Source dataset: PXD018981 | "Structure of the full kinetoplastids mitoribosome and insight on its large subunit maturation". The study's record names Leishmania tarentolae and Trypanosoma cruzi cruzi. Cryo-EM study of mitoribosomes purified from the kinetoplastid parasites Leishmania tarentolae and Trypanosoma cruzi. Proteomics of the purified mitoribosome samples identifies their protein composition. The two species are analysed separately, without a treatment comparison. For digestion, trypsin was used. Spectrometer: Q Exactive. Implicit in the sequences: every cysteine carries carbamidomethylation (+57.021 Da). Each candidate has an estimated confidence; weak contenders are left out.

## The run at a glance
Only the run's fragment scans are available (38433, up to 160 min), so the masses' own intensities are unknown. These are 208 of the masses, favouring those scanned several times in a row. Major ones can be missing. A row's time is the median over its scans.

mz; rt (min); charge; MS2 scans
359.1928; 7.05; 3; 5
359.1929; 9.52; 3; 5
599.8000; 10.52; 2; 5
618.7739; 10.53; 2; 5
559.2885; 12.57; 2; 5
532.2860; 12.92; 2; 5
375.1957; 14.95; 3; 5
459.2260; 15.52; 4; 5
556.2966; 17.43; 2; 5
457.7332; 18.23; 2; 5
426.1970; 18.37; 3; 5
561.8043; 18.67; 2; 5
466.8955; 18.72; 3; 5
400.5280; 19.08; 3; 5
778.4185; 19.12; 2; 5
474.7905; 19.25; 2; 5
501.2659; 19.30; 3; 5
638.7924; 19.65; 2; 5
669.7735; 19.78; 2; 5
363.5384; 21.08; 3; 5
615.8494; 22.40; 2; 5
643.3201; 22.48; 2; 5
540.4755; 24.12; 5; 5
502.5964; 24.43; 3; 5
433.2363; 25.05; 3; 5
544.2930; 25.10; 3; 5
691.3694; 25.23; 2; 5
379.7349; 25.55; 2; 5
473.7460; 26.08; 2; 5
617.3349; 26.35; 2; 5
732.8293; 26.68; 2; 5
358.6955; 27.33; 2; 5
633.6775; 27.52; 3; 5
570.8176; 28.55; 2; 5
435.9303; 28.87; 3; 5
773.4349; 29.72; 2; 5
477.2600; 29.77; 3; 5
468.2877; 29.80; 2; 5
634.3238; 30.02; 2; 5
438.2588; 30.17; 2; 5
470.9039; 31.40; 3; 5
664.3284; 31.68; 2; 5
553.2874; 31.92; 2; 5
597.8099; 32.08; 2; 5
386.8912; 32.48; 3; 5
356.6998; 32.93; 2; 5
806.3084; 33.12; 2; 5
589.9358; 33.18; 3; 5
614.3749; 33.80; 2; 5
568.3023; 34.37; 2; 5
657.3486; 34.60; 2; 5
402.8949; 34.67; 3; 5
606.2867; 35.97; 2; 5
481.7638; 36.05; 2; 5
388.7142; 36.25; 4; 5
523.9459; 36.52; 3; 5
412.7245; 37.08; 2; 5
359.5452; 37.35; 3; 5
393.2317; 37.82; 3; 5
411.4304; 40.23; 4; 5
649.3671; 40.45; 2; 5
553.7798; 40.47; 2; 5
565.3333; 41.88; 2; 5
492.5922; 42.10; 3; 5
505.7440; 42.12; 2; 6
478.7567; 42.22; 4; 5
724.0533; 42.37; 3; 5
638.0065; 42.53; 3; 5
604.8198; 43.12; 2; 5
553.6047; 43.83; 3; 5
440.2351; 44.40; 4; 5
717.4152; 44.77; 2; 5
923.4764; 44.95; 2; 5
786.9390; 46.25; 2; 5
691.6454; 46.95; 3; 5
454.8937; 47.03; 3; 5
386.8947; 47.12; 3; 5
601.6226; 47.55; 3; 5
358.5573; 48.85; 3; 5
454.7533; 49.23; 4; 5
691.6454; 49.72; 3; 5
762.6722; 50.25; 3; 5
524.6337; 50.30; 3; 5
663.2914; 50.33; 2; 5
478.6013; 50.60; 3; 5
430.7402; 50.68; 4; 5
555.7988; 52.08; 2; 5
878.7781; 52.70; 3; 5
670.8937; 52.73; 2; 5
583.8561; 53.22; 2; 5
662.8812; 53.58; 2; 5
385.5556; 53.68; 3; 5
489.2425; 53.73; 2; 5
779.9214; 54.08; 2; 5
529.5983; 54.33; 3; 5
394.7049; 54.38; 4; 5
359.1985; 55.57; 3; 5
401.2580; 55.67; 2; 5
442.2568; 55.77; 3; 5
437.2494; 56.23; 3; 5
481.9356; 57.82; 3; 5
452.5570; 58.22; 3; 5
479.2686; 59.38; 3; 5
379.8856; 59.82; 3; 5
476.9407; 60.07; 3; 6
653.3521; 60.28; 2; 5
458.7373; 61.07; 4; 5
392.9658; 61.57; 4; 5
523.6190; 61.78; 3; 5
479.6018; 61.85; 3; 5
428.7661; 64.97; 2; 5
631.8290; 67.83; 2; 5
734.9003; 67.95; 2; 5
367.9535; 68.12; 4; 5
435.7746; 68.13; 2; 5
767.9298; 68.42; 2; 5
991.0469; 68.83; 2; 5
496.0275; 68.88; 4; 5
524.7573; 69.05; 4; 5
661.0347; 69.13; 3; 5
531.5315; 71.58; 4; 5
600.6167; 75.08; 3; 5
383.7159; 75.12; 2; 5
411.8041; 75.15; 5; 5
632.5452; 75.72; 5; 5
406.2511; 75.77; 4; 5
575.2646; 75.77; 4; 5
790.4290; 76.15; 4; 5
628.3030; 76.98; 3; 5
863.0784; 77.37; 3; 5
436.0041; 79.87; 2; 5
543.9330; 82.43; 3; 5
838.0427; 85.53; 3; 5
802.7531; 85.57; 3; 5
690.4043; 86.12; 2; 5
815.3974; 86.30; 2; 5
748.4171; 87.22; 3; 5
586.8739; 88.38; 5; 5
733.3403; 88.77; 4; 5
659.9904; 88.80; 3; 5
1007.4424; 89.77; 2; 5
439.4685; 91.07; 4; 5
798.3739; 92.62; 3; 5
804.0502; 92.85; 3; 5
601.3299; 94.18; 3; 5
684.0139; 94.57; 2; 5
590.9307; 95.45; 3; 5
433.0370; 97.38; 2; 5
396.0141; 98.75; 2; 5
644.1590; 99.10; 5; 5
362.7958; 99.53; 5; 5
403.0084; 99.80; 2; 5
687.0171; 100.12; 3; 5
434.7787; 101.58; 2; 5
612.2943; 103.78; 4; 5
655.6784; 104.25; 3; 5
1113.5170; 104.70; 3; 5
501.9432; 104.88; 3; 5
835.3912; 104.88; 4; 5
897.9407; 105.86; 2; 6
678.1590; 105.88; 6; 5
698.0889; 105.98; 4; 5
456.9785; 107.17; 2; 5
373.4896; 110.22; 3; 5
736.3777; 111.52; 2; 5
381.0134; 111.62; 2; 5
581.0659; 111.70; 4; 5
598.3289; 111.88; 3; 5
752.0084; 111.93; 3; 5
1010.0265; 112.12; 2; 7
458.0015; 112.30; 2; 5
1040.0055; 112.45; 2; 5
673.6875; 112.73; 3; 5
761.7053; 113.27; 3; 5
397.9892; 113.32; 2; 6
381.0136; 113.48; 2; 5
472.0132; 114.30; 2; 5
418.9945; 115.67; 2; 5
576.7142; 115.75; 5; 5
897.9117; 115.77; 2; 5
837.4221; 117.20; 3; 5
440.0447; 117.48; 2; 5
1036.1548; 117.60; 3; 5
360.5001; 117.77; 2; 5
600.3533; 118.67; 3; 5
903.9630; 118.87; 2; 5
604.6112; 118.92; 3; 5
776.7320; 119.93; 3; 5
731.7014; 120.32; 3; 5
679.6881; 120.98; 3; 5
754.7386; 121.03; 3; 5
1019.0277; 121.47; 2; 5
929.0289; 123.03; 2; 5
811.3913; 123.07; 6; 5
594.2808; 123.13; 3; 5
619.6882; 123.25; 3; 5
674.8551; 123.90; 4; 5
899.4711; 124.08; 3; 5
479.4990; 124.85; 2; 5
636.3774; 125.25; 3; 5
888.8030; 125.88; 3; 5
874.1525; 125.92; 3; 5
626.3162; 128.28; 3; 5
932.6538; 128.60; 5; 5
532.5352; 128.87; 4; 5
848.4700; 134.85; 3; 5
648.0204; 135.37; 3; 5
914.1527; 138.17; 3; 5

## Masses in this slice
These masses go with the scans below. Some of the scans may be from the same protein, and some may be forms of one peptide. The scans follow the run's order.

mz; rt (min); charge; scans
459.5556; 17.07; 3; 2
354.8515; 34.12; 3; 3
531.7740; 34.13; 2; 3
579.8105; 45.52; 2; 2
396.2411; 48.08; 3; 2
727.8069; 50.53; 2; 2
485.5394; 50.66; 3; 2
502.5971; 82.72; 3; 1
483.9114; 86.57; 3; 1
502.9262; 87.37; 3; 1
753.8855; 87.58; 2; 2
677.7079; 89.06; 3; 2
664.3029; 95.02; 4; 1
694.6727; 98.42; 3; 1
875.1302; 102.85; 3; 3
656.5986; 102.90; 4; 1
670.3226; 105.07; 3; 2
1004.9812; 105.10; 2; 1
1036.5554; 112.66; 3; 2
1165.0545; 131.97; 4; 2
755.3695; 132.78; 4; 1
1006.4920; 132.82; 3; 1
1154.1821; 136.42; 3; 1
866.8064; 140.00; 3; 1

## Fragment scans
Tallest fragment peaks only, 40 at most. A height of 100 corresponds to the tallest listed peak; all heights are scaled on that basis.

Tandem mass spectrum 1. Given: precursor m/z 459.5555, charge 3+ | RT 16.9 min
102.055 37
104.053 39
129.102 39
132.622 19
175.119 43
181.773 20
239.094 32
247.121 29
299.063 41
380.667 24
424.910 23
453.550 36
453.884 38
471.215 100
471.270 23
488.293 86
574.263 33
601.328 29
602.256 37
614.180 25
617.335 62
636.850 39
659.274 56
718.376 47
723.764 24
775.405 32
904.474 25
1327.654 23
Match: RPGCMGTEGQKR
Reliability: high
Also possible: none
Protein: Large ribosomal subunit protein uL3m (ECC02_005549, A0A7J6Y476, Trypanosoma cruzi)
Ion assignments:
Imm-E 102.055
Imm-M 104.053
y_1 175.119
b_7²⁺ 380.667
prec-H2O³⁺ 453.550
prec-NH3³⁺ 453.884
b_4 471.215
y_4-NH3 471.270
y_4 488.293
b_5 602.256
y_5 617.335
b_6 659.274
y_6 718.376
y_7 775.405

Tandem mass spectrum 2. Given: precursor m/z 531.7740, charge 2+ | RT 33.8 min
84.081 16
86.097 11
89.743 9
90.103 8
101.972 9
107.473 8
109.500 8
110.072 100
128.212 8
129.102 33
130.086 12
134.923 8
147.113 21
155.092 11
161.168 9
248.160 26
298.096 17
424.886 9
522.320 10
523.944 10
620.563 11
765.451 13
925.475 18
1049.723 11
Match: HCLFKETK
Reliability: high
Also possible: none
Protein: Uncharacterized protein (C3747_29g1005c, A0A2V2X6F9, Trypanosoma cruzi)
Ion assignments:
Imm-K-NH3 84.081
Imm-L/I 86.097
Imm-H 110.072
y_1-H2O 129.102
y_1-NH3 130.086
y_1 147.113
y_2 248.160
b_2 298.096
y_6 765.451
y_7 925.475

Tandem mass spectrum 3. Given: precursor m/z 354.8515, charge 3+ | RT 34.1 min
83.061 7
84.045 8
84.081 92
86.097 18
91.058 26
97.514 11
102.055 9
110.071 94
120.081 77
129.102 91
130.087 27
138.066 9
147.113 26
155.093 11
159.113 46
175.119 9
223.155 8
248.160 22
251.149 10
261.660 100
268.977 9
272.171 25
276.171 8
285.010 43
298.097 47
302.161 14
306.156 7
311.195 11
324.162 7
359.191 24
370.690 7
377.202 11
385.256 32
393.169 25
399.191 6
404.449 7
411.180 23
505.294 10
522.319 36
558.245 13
The same neutral mass as scan 2, at another charge and at about the same time. The peaks in common include that scan's b_2, y_1 and y_2.
Match: HCLFKETK
Reliability: high
Also possible: none
Protein: Uncharacterized protein (C3747_29g1005c, A0A2V2X6F9, Trypanosoma cruzi)
Ion assignments:
Imm-E-H2O 84.045
Imm-K-NH3 84.081
Imm-L/I 86.097
Imm-E 102.055
Imm-H 110.071
Imm-F 120.081
y_1-H2O 129.102
y_1-NH3 130.087
y_1 147.113
y_2 248.160
b_2 298.097
y_3-H2O 359.191
y_3 377.202
b_3-H2O 393.169
b_6-H2O²⁺ 399.191
b_3 411.180
y_4 505.294
b_4 558.245

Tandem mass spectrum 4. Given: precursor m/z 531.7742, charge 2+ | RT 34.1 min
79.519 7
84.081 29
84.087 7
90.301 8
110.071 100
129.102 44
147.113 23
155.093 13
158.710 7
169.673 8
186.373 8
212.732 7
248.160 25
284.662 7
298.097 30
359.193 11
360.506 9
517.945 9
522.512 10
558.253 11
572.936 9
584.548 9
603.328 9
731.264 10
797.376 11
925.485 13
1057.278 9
Same precursor as scan 2 and at about the same time. The peaks in common include scan 2's b_2, y_1, y_2 and y_7.
Match: HCLFKETK
Reliability: high
Also possible: none
Protein: Uncharacterized protein (C3747_29g1005c, A0A2V2X6F9, Trypanosoma cruzi)
Ion assignments:
Imm-K-NH3 84.081
Imm-H 110.071
y_1-H2O 129.102
y_1 147.113
y_2 248.160
b_2 298.097
y_3-H2O 359.193
b_4 558.253
b_6-H2O 797.376
y_7 925.485

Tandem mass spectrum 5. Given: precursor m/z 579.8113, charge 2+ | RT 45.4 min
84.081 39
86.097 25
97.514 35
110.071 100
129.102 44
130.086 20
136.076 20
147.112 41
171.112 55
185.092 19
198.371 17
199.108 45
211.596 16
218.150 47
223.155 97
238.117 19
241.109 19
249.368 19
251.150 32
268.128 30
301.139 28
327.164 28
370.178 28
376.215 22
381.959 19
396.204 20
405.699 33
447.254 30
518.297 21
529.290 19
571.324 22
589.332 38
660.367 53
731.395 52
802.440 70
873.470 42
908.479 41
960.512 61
Match: not identified

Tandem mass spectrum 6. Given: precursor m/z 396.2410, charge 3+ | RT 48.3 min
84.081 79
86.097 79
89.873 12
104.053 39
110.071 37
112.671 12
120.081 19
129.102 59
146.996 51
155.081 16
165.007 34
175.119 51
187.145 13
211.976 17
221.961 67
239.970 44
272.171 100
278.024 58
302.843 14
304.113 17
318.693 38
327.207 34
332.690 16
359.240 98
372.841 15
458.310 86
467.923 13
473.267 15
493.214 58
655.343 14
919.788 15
Match: KIKNNMVALR
Reliability: fairly high
Also possible: none
Protein: Uncharacterized protein (C3747_29g1005c, A0A2V2X6F9, Trypanosoma cruzi)
Ion assignments:
Imm-K-NH3 84.081
Imm-L/I 86.097
Imm-M 104.053
y_1 175.119
y_3 359.240
y_4 458.310
y_8²⁺ 473.267

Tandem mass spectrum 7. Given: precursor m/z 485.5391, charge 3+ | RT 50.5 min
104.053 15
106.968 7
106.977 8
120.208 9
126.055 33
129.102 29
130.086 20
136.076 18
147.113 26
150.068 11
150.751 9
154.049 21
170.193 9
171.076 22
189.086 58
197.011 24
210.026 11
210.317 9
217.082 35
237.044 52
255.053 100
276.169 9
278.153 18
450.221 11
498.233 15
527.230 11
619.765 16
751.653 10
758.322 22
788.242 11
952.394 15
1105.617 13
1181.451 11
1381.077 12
Match: SEANTGHMEGYMK
Reliability: high
Also possible: none
Protein: Uncharacterized protein (C3747_29g1005c, A0A2V2X6F9, Trypanosoma cruzi)
Ion assignments:
Imm-M 104.053
y_1-H2O 129.102
y_1-NH3 130.086
Imm-Y 136.076
y_1 147.113
a_2 189.086
b_2 217.082
y_2 278.153
y_4 498.233
y_9²⁺ 527.230
y_11²⁺ 619.765
y_6 758.322
y_8 952.394

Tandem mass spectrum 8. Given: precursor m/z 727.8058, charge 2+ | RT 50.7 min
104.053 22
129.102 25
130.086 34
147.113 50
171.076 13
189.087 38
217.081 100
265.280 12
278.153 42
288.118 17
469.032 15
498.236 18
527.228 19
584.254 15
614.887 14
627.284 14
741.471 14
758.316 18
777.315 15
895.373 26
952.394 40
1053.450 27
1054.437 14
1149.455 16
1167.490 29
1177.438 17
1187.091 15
The same neutral mass as scan 7, at another charge and at about the same time. Shared peaks include that scan's b_2, y_1, y_2, y_4, y_6, y_8 and y_9²⁺.
Match: SEANTGHMEGYMK
Reliability: high
Also possible: none
Protein: Uncharacterized protein (C3747_29g1005c, A0A2V2X6F9, Trypanosoma cruzi)
Ion assignments:
Imm-M 104.053
y_1-H2O 129.102
y_1-NH3 130.086
y_1 147.113
a_2 189.087
b_2 217.081
y_2 278.153
b_3 288.118
y_4 498.236
y_9²⁺ 527.228
y_10²⁺ 584.254
y_5 627.284
y_6 758.316
y_7 895.373
y_8 952.394
y_9 1053.450
a_11 1149.455
y_10 1167.490
b_11 1177.438

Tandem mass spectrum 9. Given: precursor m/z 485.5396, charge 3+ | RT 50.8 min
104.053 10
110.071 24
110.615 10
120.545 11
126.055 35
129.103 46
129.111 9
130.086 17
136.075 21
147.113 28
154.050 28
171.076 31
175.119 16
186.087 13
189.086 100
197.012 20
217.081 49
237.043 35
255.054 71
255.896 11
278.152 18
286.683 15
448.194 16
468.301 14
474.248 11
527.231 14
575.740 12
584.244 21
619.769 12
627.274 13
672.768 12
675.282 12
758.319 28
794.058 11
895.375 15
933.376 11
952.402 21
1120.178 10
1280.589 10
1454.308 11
The same neutral mass as scan 8, in a different charge state and at about the same time. Recurring here: that scan's y_1, y_2, y_5, y_6, y_7, y_8, y_9²⁺ and y_10²⁺.
Match: SEANTGHMEGYMK
Reliability: high
Also possible: none
Protein: Uncharacterized protein (C3747_29g1005c, A0A2V2X6F9, Trypanosoma cruzi)
Ion assignments:
Imm-M 104.053
Imm-H 110.071
y_1-H2O 129.103
y_1-NH3 130.086
Imm-Y 136.075
y_1 147.113
int. AN 186.087
a_2 189.086
b_2 217.081
y_2 278.152
y_7²⁺ 448.194
y_9²⁺ 527.231
y_10-NH3²⁺ 575.740
y_10²⁺ 584.244
y_11²⁺ 619.769
y_5 627.274
y_12-H2O²⁺ 675.282
y_6 758.319
y_7 895.375
y_8 952.402

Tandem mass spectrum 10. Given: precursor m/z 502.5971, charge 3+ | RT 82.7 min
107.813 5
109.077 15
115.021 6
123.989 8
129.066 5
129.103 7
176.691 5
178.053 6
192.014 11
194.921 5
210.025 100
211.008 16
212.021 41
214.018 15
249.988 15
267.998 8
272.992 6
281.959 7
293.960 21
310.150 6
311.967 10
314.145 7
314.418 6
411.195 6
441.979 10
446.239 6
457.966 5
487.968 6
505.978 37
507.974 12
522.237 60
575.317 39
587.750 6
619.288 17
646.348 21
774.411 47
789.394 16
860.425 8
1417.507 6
Match: KMDFPIGAAGNASVK
Reliability: fairly high
Also possible: none
Protein: Uncharacterized protein (C3747_29g1005c, A0A2V2X6F9, Trypanosoma cruzi)
Ion assignments:
y_1-H2O 129.103
b_5²⁺ 310.150
int. AAGN 314.145
b_4 522.237
y_6 575.317
b_5 619.288
y_7 646.348
y_9 774.411
b_7 789.394
b_8 860.425

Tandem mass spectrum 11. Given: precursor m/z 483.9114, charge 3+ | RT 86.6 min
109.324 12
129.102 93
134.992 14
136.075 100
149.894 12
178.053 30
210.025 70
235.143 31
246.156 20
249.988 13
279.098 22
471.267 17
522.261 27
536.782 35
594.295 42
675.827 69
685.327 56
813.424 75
Match: VYDMKKYFEAR
Reliability: high
Also possible: none
Protein: Large ribosomal subunit protein uL3m (ECC02_005549, A0A7J6Y476, Trypanosoma cruzi)
Ion assignments:
Imm-Y 136.075
a_2 235.143
y_2 246.156
int. YD 279.098
y_7²⁺ 471.267
y_4 522.261
y_8²⁺ 536.782
y_9²⁺ 594.295
y_10²⁺ 675.827
y_5 685.327
y_6 813.424

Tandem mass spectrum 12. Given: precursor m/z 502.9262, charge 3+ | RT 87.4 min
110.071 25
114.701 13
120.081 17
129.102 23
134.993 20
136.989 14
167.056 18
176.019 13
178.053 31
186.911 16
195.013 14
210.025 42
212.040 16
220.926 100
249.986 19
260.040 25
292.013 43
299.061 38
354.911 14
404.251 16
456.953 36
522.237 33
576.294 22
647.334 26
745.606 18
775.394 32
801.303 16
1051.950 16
Against scan 10, this peptide measures about 0.99 Da heavier. The peaks in common include scan 10's b_4. Moved by the same mass: that scan's y_6 to 576.294, y_7 to 647.334, y_9 to 775.394.
Match: KMDFPIGAAGN(+0.98)ASVK
Reliability: fairly high
Also possible: none
Protein: Uncharacterized protein (C3747_29g1005c, A0A2V2X6F9, Trypanosoma cruzi)
Ion assignments:
Imm-F 120.081
y_1-H2O 129.102
y_4 404.251
b_4 522.237
y_6 576.294
y_7 647.334
y_9 775.394

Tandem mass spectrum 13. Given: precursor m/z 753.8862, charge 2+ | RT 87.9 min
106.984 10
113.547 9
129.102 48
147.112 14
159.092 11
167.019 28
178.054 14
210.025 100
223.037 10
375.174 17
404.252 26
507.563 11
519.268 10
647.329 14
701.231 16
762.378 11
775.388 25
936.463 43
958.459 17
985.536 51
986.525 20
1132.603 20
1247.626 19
Same neutral mass as scan 12, at another charge. Recurring here: that scan's y_4, y_7 and y_9.
Match: KMDFPIGAAGN(+0.98)ASVK
Reliability: high
Also possible: none
Protein: Uncharacterized protein (C3747_29g1005c, A0A2V2X6F9, Trypanosoma cruzi)
Ion assignments:
y_1-H2O 129.102
y_1 147.112
b_3 375.174
y_4 404.252
y_5 519.268
y_7 647.329
y_9 775.388
y_11 985.536
y_12 1132.603
y_13 1247.626

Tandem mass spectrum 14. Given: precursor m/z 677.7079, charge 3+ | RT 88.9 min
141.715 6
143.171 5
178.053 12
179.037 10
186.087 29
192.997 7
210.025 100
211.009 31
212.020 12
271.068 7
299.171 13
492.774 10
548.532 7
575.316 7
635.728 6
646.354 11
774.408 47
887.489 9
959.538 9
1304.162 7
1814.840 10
Against scan 10, the neutral mass is about 525.33 Da heavier. The peaks in common include scan 10's y_6, y_7 and y_9.
Match: ANIVKKMDFPIGAAGNASVK
Reliability: fairly high
Also possible: none
Protein: Uncharacterized protein (C3747_29g1005c, A0A2V2X6F9, Trypanosoma cruzi)
Ion assignments:
b_2 186.087
b_3 299.171
y_11²⁺ 492.774
y_6 575.316
y_7 646.354
y_9 774.408
y_10 887.489

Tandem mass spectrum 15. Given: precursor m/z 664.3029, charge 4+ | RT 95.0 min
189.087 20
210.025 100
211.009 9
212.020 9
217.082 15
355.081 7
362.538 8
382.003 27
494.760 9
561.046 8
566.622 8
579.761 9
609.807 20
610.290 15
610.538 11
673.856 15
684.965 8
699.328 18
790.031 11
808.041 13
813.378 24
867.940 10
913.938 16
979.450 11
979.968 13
Match: SEANTGHMEGYMKTEAERLDATGR
Reliability: fairly high
Also possible: none
Protein: Uncharacterized protein (C3747_29g1005c, A0A2V2X6F9, Trypanosoma cruzi)
Ion assignments:
a_2 189.087
b_2 217.082
y_9²⁺ 494.760
y_15³⁺ 566.622
y_11²⁺ 609.807
y_12²⁺ 673.856
y_22³⁺ 813.378
y_16²⁺ 913.938
y_17²⁺ 979.450

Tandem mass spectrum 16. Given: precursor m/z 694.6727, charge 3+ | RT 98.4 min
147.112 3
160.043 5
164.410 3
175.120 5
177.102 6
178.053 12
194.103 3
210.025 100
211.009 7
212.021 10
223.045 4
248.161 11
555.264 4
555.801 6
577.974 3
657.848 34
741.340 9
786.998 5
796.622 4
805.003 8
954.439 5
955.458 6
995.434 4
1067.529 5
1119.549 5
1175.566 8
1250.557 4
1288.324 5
Match: FSDTINTKGYTLWNEHR
Reliability: fairly high
Also possible: none
Protein: Large ribosomal subunit protein uL3m (ECC02_005549, A0A7J6Y476, Trypanosoma cruzi)
Ion assignments:
y_1 175.120
y_4 555.264
y_5 741.340
b_16²⁺ 954.439
y_7 955.458
y_9 1175.566

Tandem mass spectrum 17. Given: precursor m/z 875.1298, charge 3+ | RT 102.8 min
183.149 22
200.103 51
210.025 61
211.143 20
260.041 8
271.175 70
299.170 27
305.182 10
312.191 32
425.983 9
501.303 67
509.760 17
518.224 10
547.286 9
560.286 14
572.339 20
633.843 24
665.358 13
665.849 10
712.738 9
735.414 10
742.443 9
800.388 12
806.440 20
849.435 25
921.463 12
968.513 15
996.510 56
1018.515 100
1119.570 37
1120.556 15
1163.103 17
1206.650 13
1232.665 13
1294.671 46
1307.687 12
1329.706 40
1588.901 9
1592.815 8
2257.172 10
Match: AAGVPVKHVCAGFPITPDAYAPVGTK
Reliability: fairly high
Also possible: none
Protein: Large ribosomal subunit protein uL3m (ECC02_005549, A0A7J6Y476, Trypanosoma cruzi)
Ion assignments:
int. PI-CO 183.149
b_3 200.103
int. PI 211.143
a_4 271.175
b_4 299.170
y_3 305.182
int. PIT 312.191
y_5 501.303
y_10²⁺ 509.760
int. PDAYA 518.224
y_11²⁺ 560.286
y_6 572.339
y_13²⁺ 665.358
y_7 735.414
b_8-H2O 742.443
y_8 806.440
y_9 921.463
y_10 1018.515
y_11 1119.570
y_22²⁺ 1163.103
y_12 1232.665
b_13 1294.671
y_13 1329.706

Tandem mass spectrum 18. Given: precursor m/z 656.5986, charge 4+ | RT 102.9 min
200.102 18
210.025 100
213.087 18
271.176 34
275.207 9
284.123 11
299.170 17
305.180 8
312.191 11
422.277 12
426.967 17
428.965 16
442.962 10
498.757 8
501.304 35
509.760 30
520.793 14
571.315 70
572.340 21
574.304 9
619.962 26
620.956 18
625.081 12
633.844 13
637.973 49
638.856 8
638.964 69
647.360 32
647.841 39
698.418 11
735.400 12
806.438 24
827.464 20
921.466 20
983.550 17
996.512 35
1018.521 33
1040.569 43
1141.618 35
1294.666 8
Same neutral mass as scan 17, at another charge and at about the same time. Shared peaks include scan 17's y_3, y_5, y_6, y_7, y_8, y_9, y_10 and y_10²⁺.
Match: AAGVPVKHVCAGFPITPDAYAPVGTK
Reliability: fairly high
Also possible: none
Protein: Large ribosomal subunit protein uL3m (ECC02_005549, A0A7J6Y476, Trypanosoma cruzi)
Ion assignments:
b_3 200.102
a_4 271.176
int. PDA 284.123
b_4 299.170
y_3 305.180
int. PIT 312.191
y_5 501.304
y_10²⁺ 509.760
y_6 572.340
b_12²⁺ 574.304
b_13²⁺ 647.841
y_7 735.400
y_8 806.438
y_9 921.466
y_10 1018.521
b_13 1294.666

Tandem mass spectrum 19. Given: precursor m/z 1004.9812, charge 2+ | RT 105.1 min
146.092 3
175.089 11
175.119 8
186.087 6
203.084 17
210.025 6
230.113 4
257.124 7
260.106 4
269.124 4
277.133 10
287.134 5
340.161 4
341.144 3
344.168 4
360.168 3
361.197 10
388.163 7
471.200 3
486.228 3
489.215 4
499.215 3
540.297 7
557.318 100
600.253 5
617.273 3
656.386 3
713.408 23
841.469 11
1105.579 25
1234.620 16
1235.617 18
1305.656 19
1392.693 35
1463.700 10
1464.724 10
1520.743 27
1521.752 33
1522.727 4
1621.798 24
Match: MAGQTGASAETYQGVPVWR
Reliability: high
Also possible: none
Protein: Large ribosomal subunit protein uL3m (ECC02_005549, A0A7J6Y476, Trypanosoma cruzi)
Ion assignments:
a_2 175.089
y_1 175.119
int. GQ 186.087
b_2 203.084
int. QT 230.113
int. AGQ 257.124
b_3 260.106
int. GQT-H2O 269.124
int. GQT 287.134
y_2-NH3 344.168
a_4 360.168
y_2 361.197
b_4 388.163
b_5-H2O 471.200
b_5 489.215
y_4-NH3 540.297
y_4 557.318
b_7 617.273
y_5 656.386
y_6 713.408
y_7 841.469
y_9 1105.579
y_10 1234.620
y_10 13C 1235.617
y_11 1305.656
y_12 1392.693
y_14 1520.743
y_14 13C 1521.752
y_15 1621.798

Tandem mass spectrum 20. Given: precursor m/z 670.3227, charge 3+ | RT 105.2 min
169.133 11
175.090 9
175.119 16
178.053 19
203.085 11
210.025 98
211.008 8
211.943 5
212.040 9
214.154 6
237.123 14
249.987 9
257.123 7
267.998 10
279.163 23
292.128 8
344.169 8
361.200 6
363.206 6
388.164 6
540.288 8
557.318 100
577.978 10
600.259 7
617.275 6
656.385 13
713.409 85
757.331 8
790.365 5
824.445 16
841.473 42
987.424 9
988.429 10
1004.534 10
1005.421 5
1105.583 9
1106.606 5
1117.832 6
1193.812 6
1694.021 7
The same neutral mass as scan 19, at another charge and at about the same time. Shared peaks include scan 19's b_7, y_1, y_2, y_4, y_5, y_6, y_7 and y_9.
Match: MAGQTGASAETYQGVPVWR
Reliability: high
Also possible: none
Protein: Large ribosomal subunit protein uL3m (ECC02_005549, A0A7J6Y476, Trypanosoma cruzi)
Ion assignments:
a_2 175.090
y_1 175.119
b_2 203.085
int. AGQ 257.123
y_4²⁺ 279.163
int. YQ 292.128
y_2-NH3 344.169
y_2 361.200
b_4 388.164
y_4-NH3 540.288
y_4 557.318
b_7 617.275
y_5 656.385
y_6 713.409
b_9-H2O 757.331
y_7-NH3 824.445
y_7 841.473
b_11-H2O 987.424
b_11-H2O 13C 988.429
y_8 1004.534
b_11 1005.421
y_9 1105.583

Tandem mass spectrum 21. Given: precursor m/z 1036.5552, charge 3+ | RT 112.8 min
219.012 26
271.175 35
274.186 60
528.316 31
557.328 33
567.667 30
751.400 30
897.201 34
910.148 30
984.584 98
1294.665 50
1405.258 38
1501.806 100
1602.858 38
Match: AAGVPVKHVCAGFPITPDAYAPVGTKLDVR at M+1
Reliability: low
Also possible: none
Protein: Large ribosomal subunit protein uL3m (ECC02_005549, A0A7J6Y476, Trypanosoma cruzi), if the peptide is right
Ion assignments:
y_2 274.186
y_10²⁺ 528.316
y_14²⁺ 751.400
y_9 984.584
b_13 1294.665
y_14 1501.806
y_15 1602.858

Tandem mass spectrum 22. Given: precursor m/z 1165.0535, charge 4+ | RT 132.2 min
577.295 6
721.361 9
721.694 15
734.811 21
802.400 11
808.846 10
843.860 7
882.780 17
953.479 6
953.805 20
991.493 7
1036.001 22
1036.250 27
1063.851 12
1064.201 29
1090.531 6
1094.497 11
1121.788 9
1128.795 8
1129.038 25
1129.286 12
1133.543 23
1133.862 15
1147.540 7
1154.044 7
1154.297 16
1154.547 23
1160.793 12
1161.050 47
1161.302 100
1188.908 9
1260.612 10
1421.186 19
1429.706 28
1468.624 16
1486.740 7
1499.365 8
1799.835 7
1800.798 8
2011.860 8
Match: unknown

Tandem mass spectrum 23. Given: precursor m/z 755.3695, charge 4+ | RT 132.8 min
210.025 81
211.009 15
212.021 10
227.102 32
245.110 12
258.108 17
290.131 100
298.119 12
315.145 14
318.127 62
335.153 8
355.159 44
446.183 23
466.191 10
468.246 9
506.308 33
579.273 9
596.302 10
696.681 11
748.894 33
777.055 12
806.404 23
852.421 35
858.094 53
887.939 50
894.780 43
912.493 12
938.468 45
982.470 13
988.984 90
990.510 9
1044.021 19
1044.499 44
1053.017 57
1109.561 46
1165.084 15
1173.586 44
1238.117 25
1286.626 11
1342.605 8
Match: MWQPEQLQTTYDAIREDKYDAFIR at M+1
Reliability: high
Also possible: none
Protein: Large ribosomal subunit protein uL3m (ECC02_005549, A0A7J6Y476, Trypanosoma cruzi)
Ion assignments:
int. PE 227.102
int. EQ 258.108
a_2 290.131
int. WQ 315.145
b_2 318.127
int. QPE 355.159
b_3 446.183
int. PEQL 468.246
y_4 506.308
int. PEQLQ 596.302
y_12²⁺ 748.894
y_13²⁺ 806.404
y_21³⁺ 858.094
y_14²⁺ 887.939
y_7 912.493
y_15²⁺ 938.468
y_16²⁺ 988.984
y_17-H2O²⁺ 1044.021
y_17-NH3²⁺ 1044.499
y_17²⁺ 1053.017
y_18²⁺ 1109.561
y_19-NH3²⁺ 1165.084
y_19²⁺ 1173.586
y_20²⁺ 1238.117
y_21²⁺ 1286.626

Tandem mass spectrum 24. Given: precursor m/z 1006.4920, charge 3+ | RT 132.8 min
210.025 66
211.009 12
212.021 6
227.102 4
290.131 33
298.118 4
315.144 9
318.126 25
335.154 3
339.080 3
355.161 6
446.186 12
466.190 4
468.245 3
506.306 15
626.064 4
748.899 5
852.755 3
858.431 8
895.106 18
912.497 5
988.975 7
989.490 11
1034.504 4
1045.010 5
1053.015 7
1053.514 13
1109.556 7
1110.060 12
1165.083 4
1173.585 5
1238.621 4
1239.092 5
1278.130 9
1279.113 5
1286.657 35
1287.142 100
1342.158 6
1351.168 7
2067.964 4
Match: MWQPEQLQTTYDAIREDKYDAFIR
Reliability: fairly high
Also possible: none
Protein: Large ribosomal subunit protein uL3m (ECC02_005549, A0A7J6Y476, Trypanosoma cruzi)
Ion assignments:
a_2 290.131
b_2 318.126
int. QPE 355.161
b_3 446.186
int. PEQL 468.245
y_4 506.306
y_12²⁺ 748.899
y_7 912.497
y_16²⁺ 988.975
y_17²⁺ 1053.015
y_17²⁺ 13C 1053.514
y_18²⁺ 1109.556
y_18²⁺ 13C 1110.060
y_19-NH3²⁺ 1165.083
y_19²⁺ 1173.585
y_21-NH3²⁺ 1278.130
y_22-NH3²⁺ 1342.158

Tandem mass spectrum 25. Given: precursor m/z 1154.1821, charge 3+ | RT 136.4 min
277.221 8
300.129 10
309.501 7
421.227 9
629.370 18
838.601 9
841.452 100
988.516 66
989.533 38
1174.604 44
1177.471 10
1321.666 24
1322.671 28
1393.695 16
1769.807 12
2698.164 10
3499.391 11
Match: AFTCKDYDELGNQFDCTAFWFPDNQIVR at M+3
Reliability: low
Also possible: none
Protein: Large ribosomal subunit protein uL3m (ECC02_005549, A0A7J6Y476, Trypanosoma cruzi), if the peptide is right
Ion assignments:
int. GNQ 300.129
y_7²⁺ 421.227
y_5 629.370
y_7 841.452
y_8 988.516
y_9 1174.604
y_10 1321.666
y_10 13C 1322.671

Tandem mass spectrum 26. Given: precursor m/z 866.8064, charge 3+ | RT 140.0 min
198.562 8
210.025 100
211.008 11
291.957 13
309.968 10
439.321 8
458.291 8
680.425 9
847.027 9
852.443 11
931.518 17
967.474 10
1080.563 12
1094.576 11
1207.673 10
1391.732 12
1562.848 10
Match: IDYKNALIYLPTLIDADVGTYVK
Reliability: fairly high
Also possible: none
Protein: Large ribosomal subunit protein uL3m (ECC02_005549, A0A7J6Y476, Trypanosoma cruzi)
Ion assignments:
y_8 852.443
b_8 931.518
y_9 967.474
y_10 1080.563
b_9 1094.576
b_10 1207.673
y_13 1391.732

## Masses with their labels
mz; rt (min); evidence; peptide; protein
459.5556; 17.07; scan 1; RPGCMGTEGQKR; Large ribosomal subunit protein uL3m (A0A7J6Y476)
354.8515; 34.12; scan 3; HCLFKETK; Uncharacterized protein (A0A2V2X6F9)
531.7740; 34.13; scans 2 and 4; HCLFKETK; Uncharacterized protein (A0A2V2X6F9)
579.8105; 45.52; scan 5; unknown; -
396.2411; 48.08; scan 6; KIKNNMVALR; Uncharacterized protein (A0A2V2X6F9)
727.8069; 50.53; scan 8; SEANTGHMEGYMK; Uncharacterized protein (A0A2V2X6F9)
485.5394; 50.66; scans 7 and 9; SEANTGHMEGYMK; Uncharacterized protein (A0A2V2X6F9)
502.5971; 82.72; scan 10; KMDFPIGAAGNASVK; Uncharacterized protein (A0A2V2X6F9)
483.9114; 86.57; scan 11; VYDMKKYFEAR; Large ribosomal subunit protein uL3m (A0A7J6Y476)
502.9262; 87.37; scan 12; KMDFPIGAAGN(+0.98)ASVK; Uncharacterized protein (A0A2V2X6F9)
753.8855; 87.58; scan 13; KMDFPIGAAGN(+0.98)ASVK; Uncharacterized protein (A0A2V2X6F9)
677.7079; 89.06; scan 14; ANIVKKMDFPIGAAGNASVK; Uncharacterized protein (A0A2V2X6F9)
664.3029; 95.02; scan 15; SEANTGHMEGYMKTEAERLDATGR; Uncharacterized protein (A0A2V2X6F9)
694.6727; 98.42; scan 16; FSDTINTKGYTLWNEHR; Large ribosomal subunit protein uL3m (A0A7J6Y476)
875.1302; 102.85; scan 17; AAGVPVKHVCAGFPITPDAYAPVGTK; Large ribosomal subunit protein uL3m (A0A7J6Y476)
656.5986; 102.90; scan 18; AAGVPVKHVCAGFPITPDAYAPVGTK; Large ribosomal subunit protein uL3m (A0A7J6Y476)
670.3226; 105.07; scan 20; MAGQTGASAETYQGVPVWR; Large ribosomal subunit protein uL3m (A0A7J6Y476)
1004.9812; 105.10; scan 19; MAGQTGASAETYQGVPVWR; Large ribosomal subunit protein uL3m (A0A7J6Y476)
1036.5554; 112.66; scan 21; AAGVPVKHVCAGFPITPDAYAPVGTKLDVR at M+1 (uncertain); Large ribosomal subunit protein uL3m (A0A7J6Y476), if the peptide is right
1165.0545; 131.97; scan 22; unknown; -
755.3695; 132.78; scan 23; MWQPEQLQTTYDAIREDKYDAFIR at M+1; Large ribosomal subunit protein uL3m (A0A7J6Y476)
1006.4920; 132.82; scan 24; MWQPEQLQTTYDAIREDKYDAFIR; Large ribosomal subunit protein uL3m (A0A7J6Y476)
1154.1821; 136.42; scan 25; AFTCKDYDELGNQFDCTAFWFPDNQIVR at M+3 (uncertain); Large ribosomal subunit protein uL3m (A0A7J6Y476), if the peptide is right
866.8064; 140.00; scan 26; IDYKNALIYLPTLIDADVGTYVK; Large ribosomal subunit protein uL3m (A0A7J6Y476)

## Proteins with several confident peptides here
- Scans 1, 11, 16, 17, 18, 19, 20, 23, 24 and 26: 7 peptides of Large ribosomal subunit protein uL3m (ECC02_005549, A0A7J6Y476, Trypanosoma cruzi). These scans cover residues 83-106, 207-232, 279-290, 297-355 and 422-432 of its 473 residues. Scans 21 and 25 may belong here too.
- Scans 2, 3, 4, 6, 7, 8, 9, 10, 12, 13, 14 and 15: 6 peptides of Uncharacterized protein (C3747_29g1005c, A0A2V2X6F9, Trypanosoma cruzi). These scans cover residues 32-65, 79-86 and 95-114 of its 114 residues.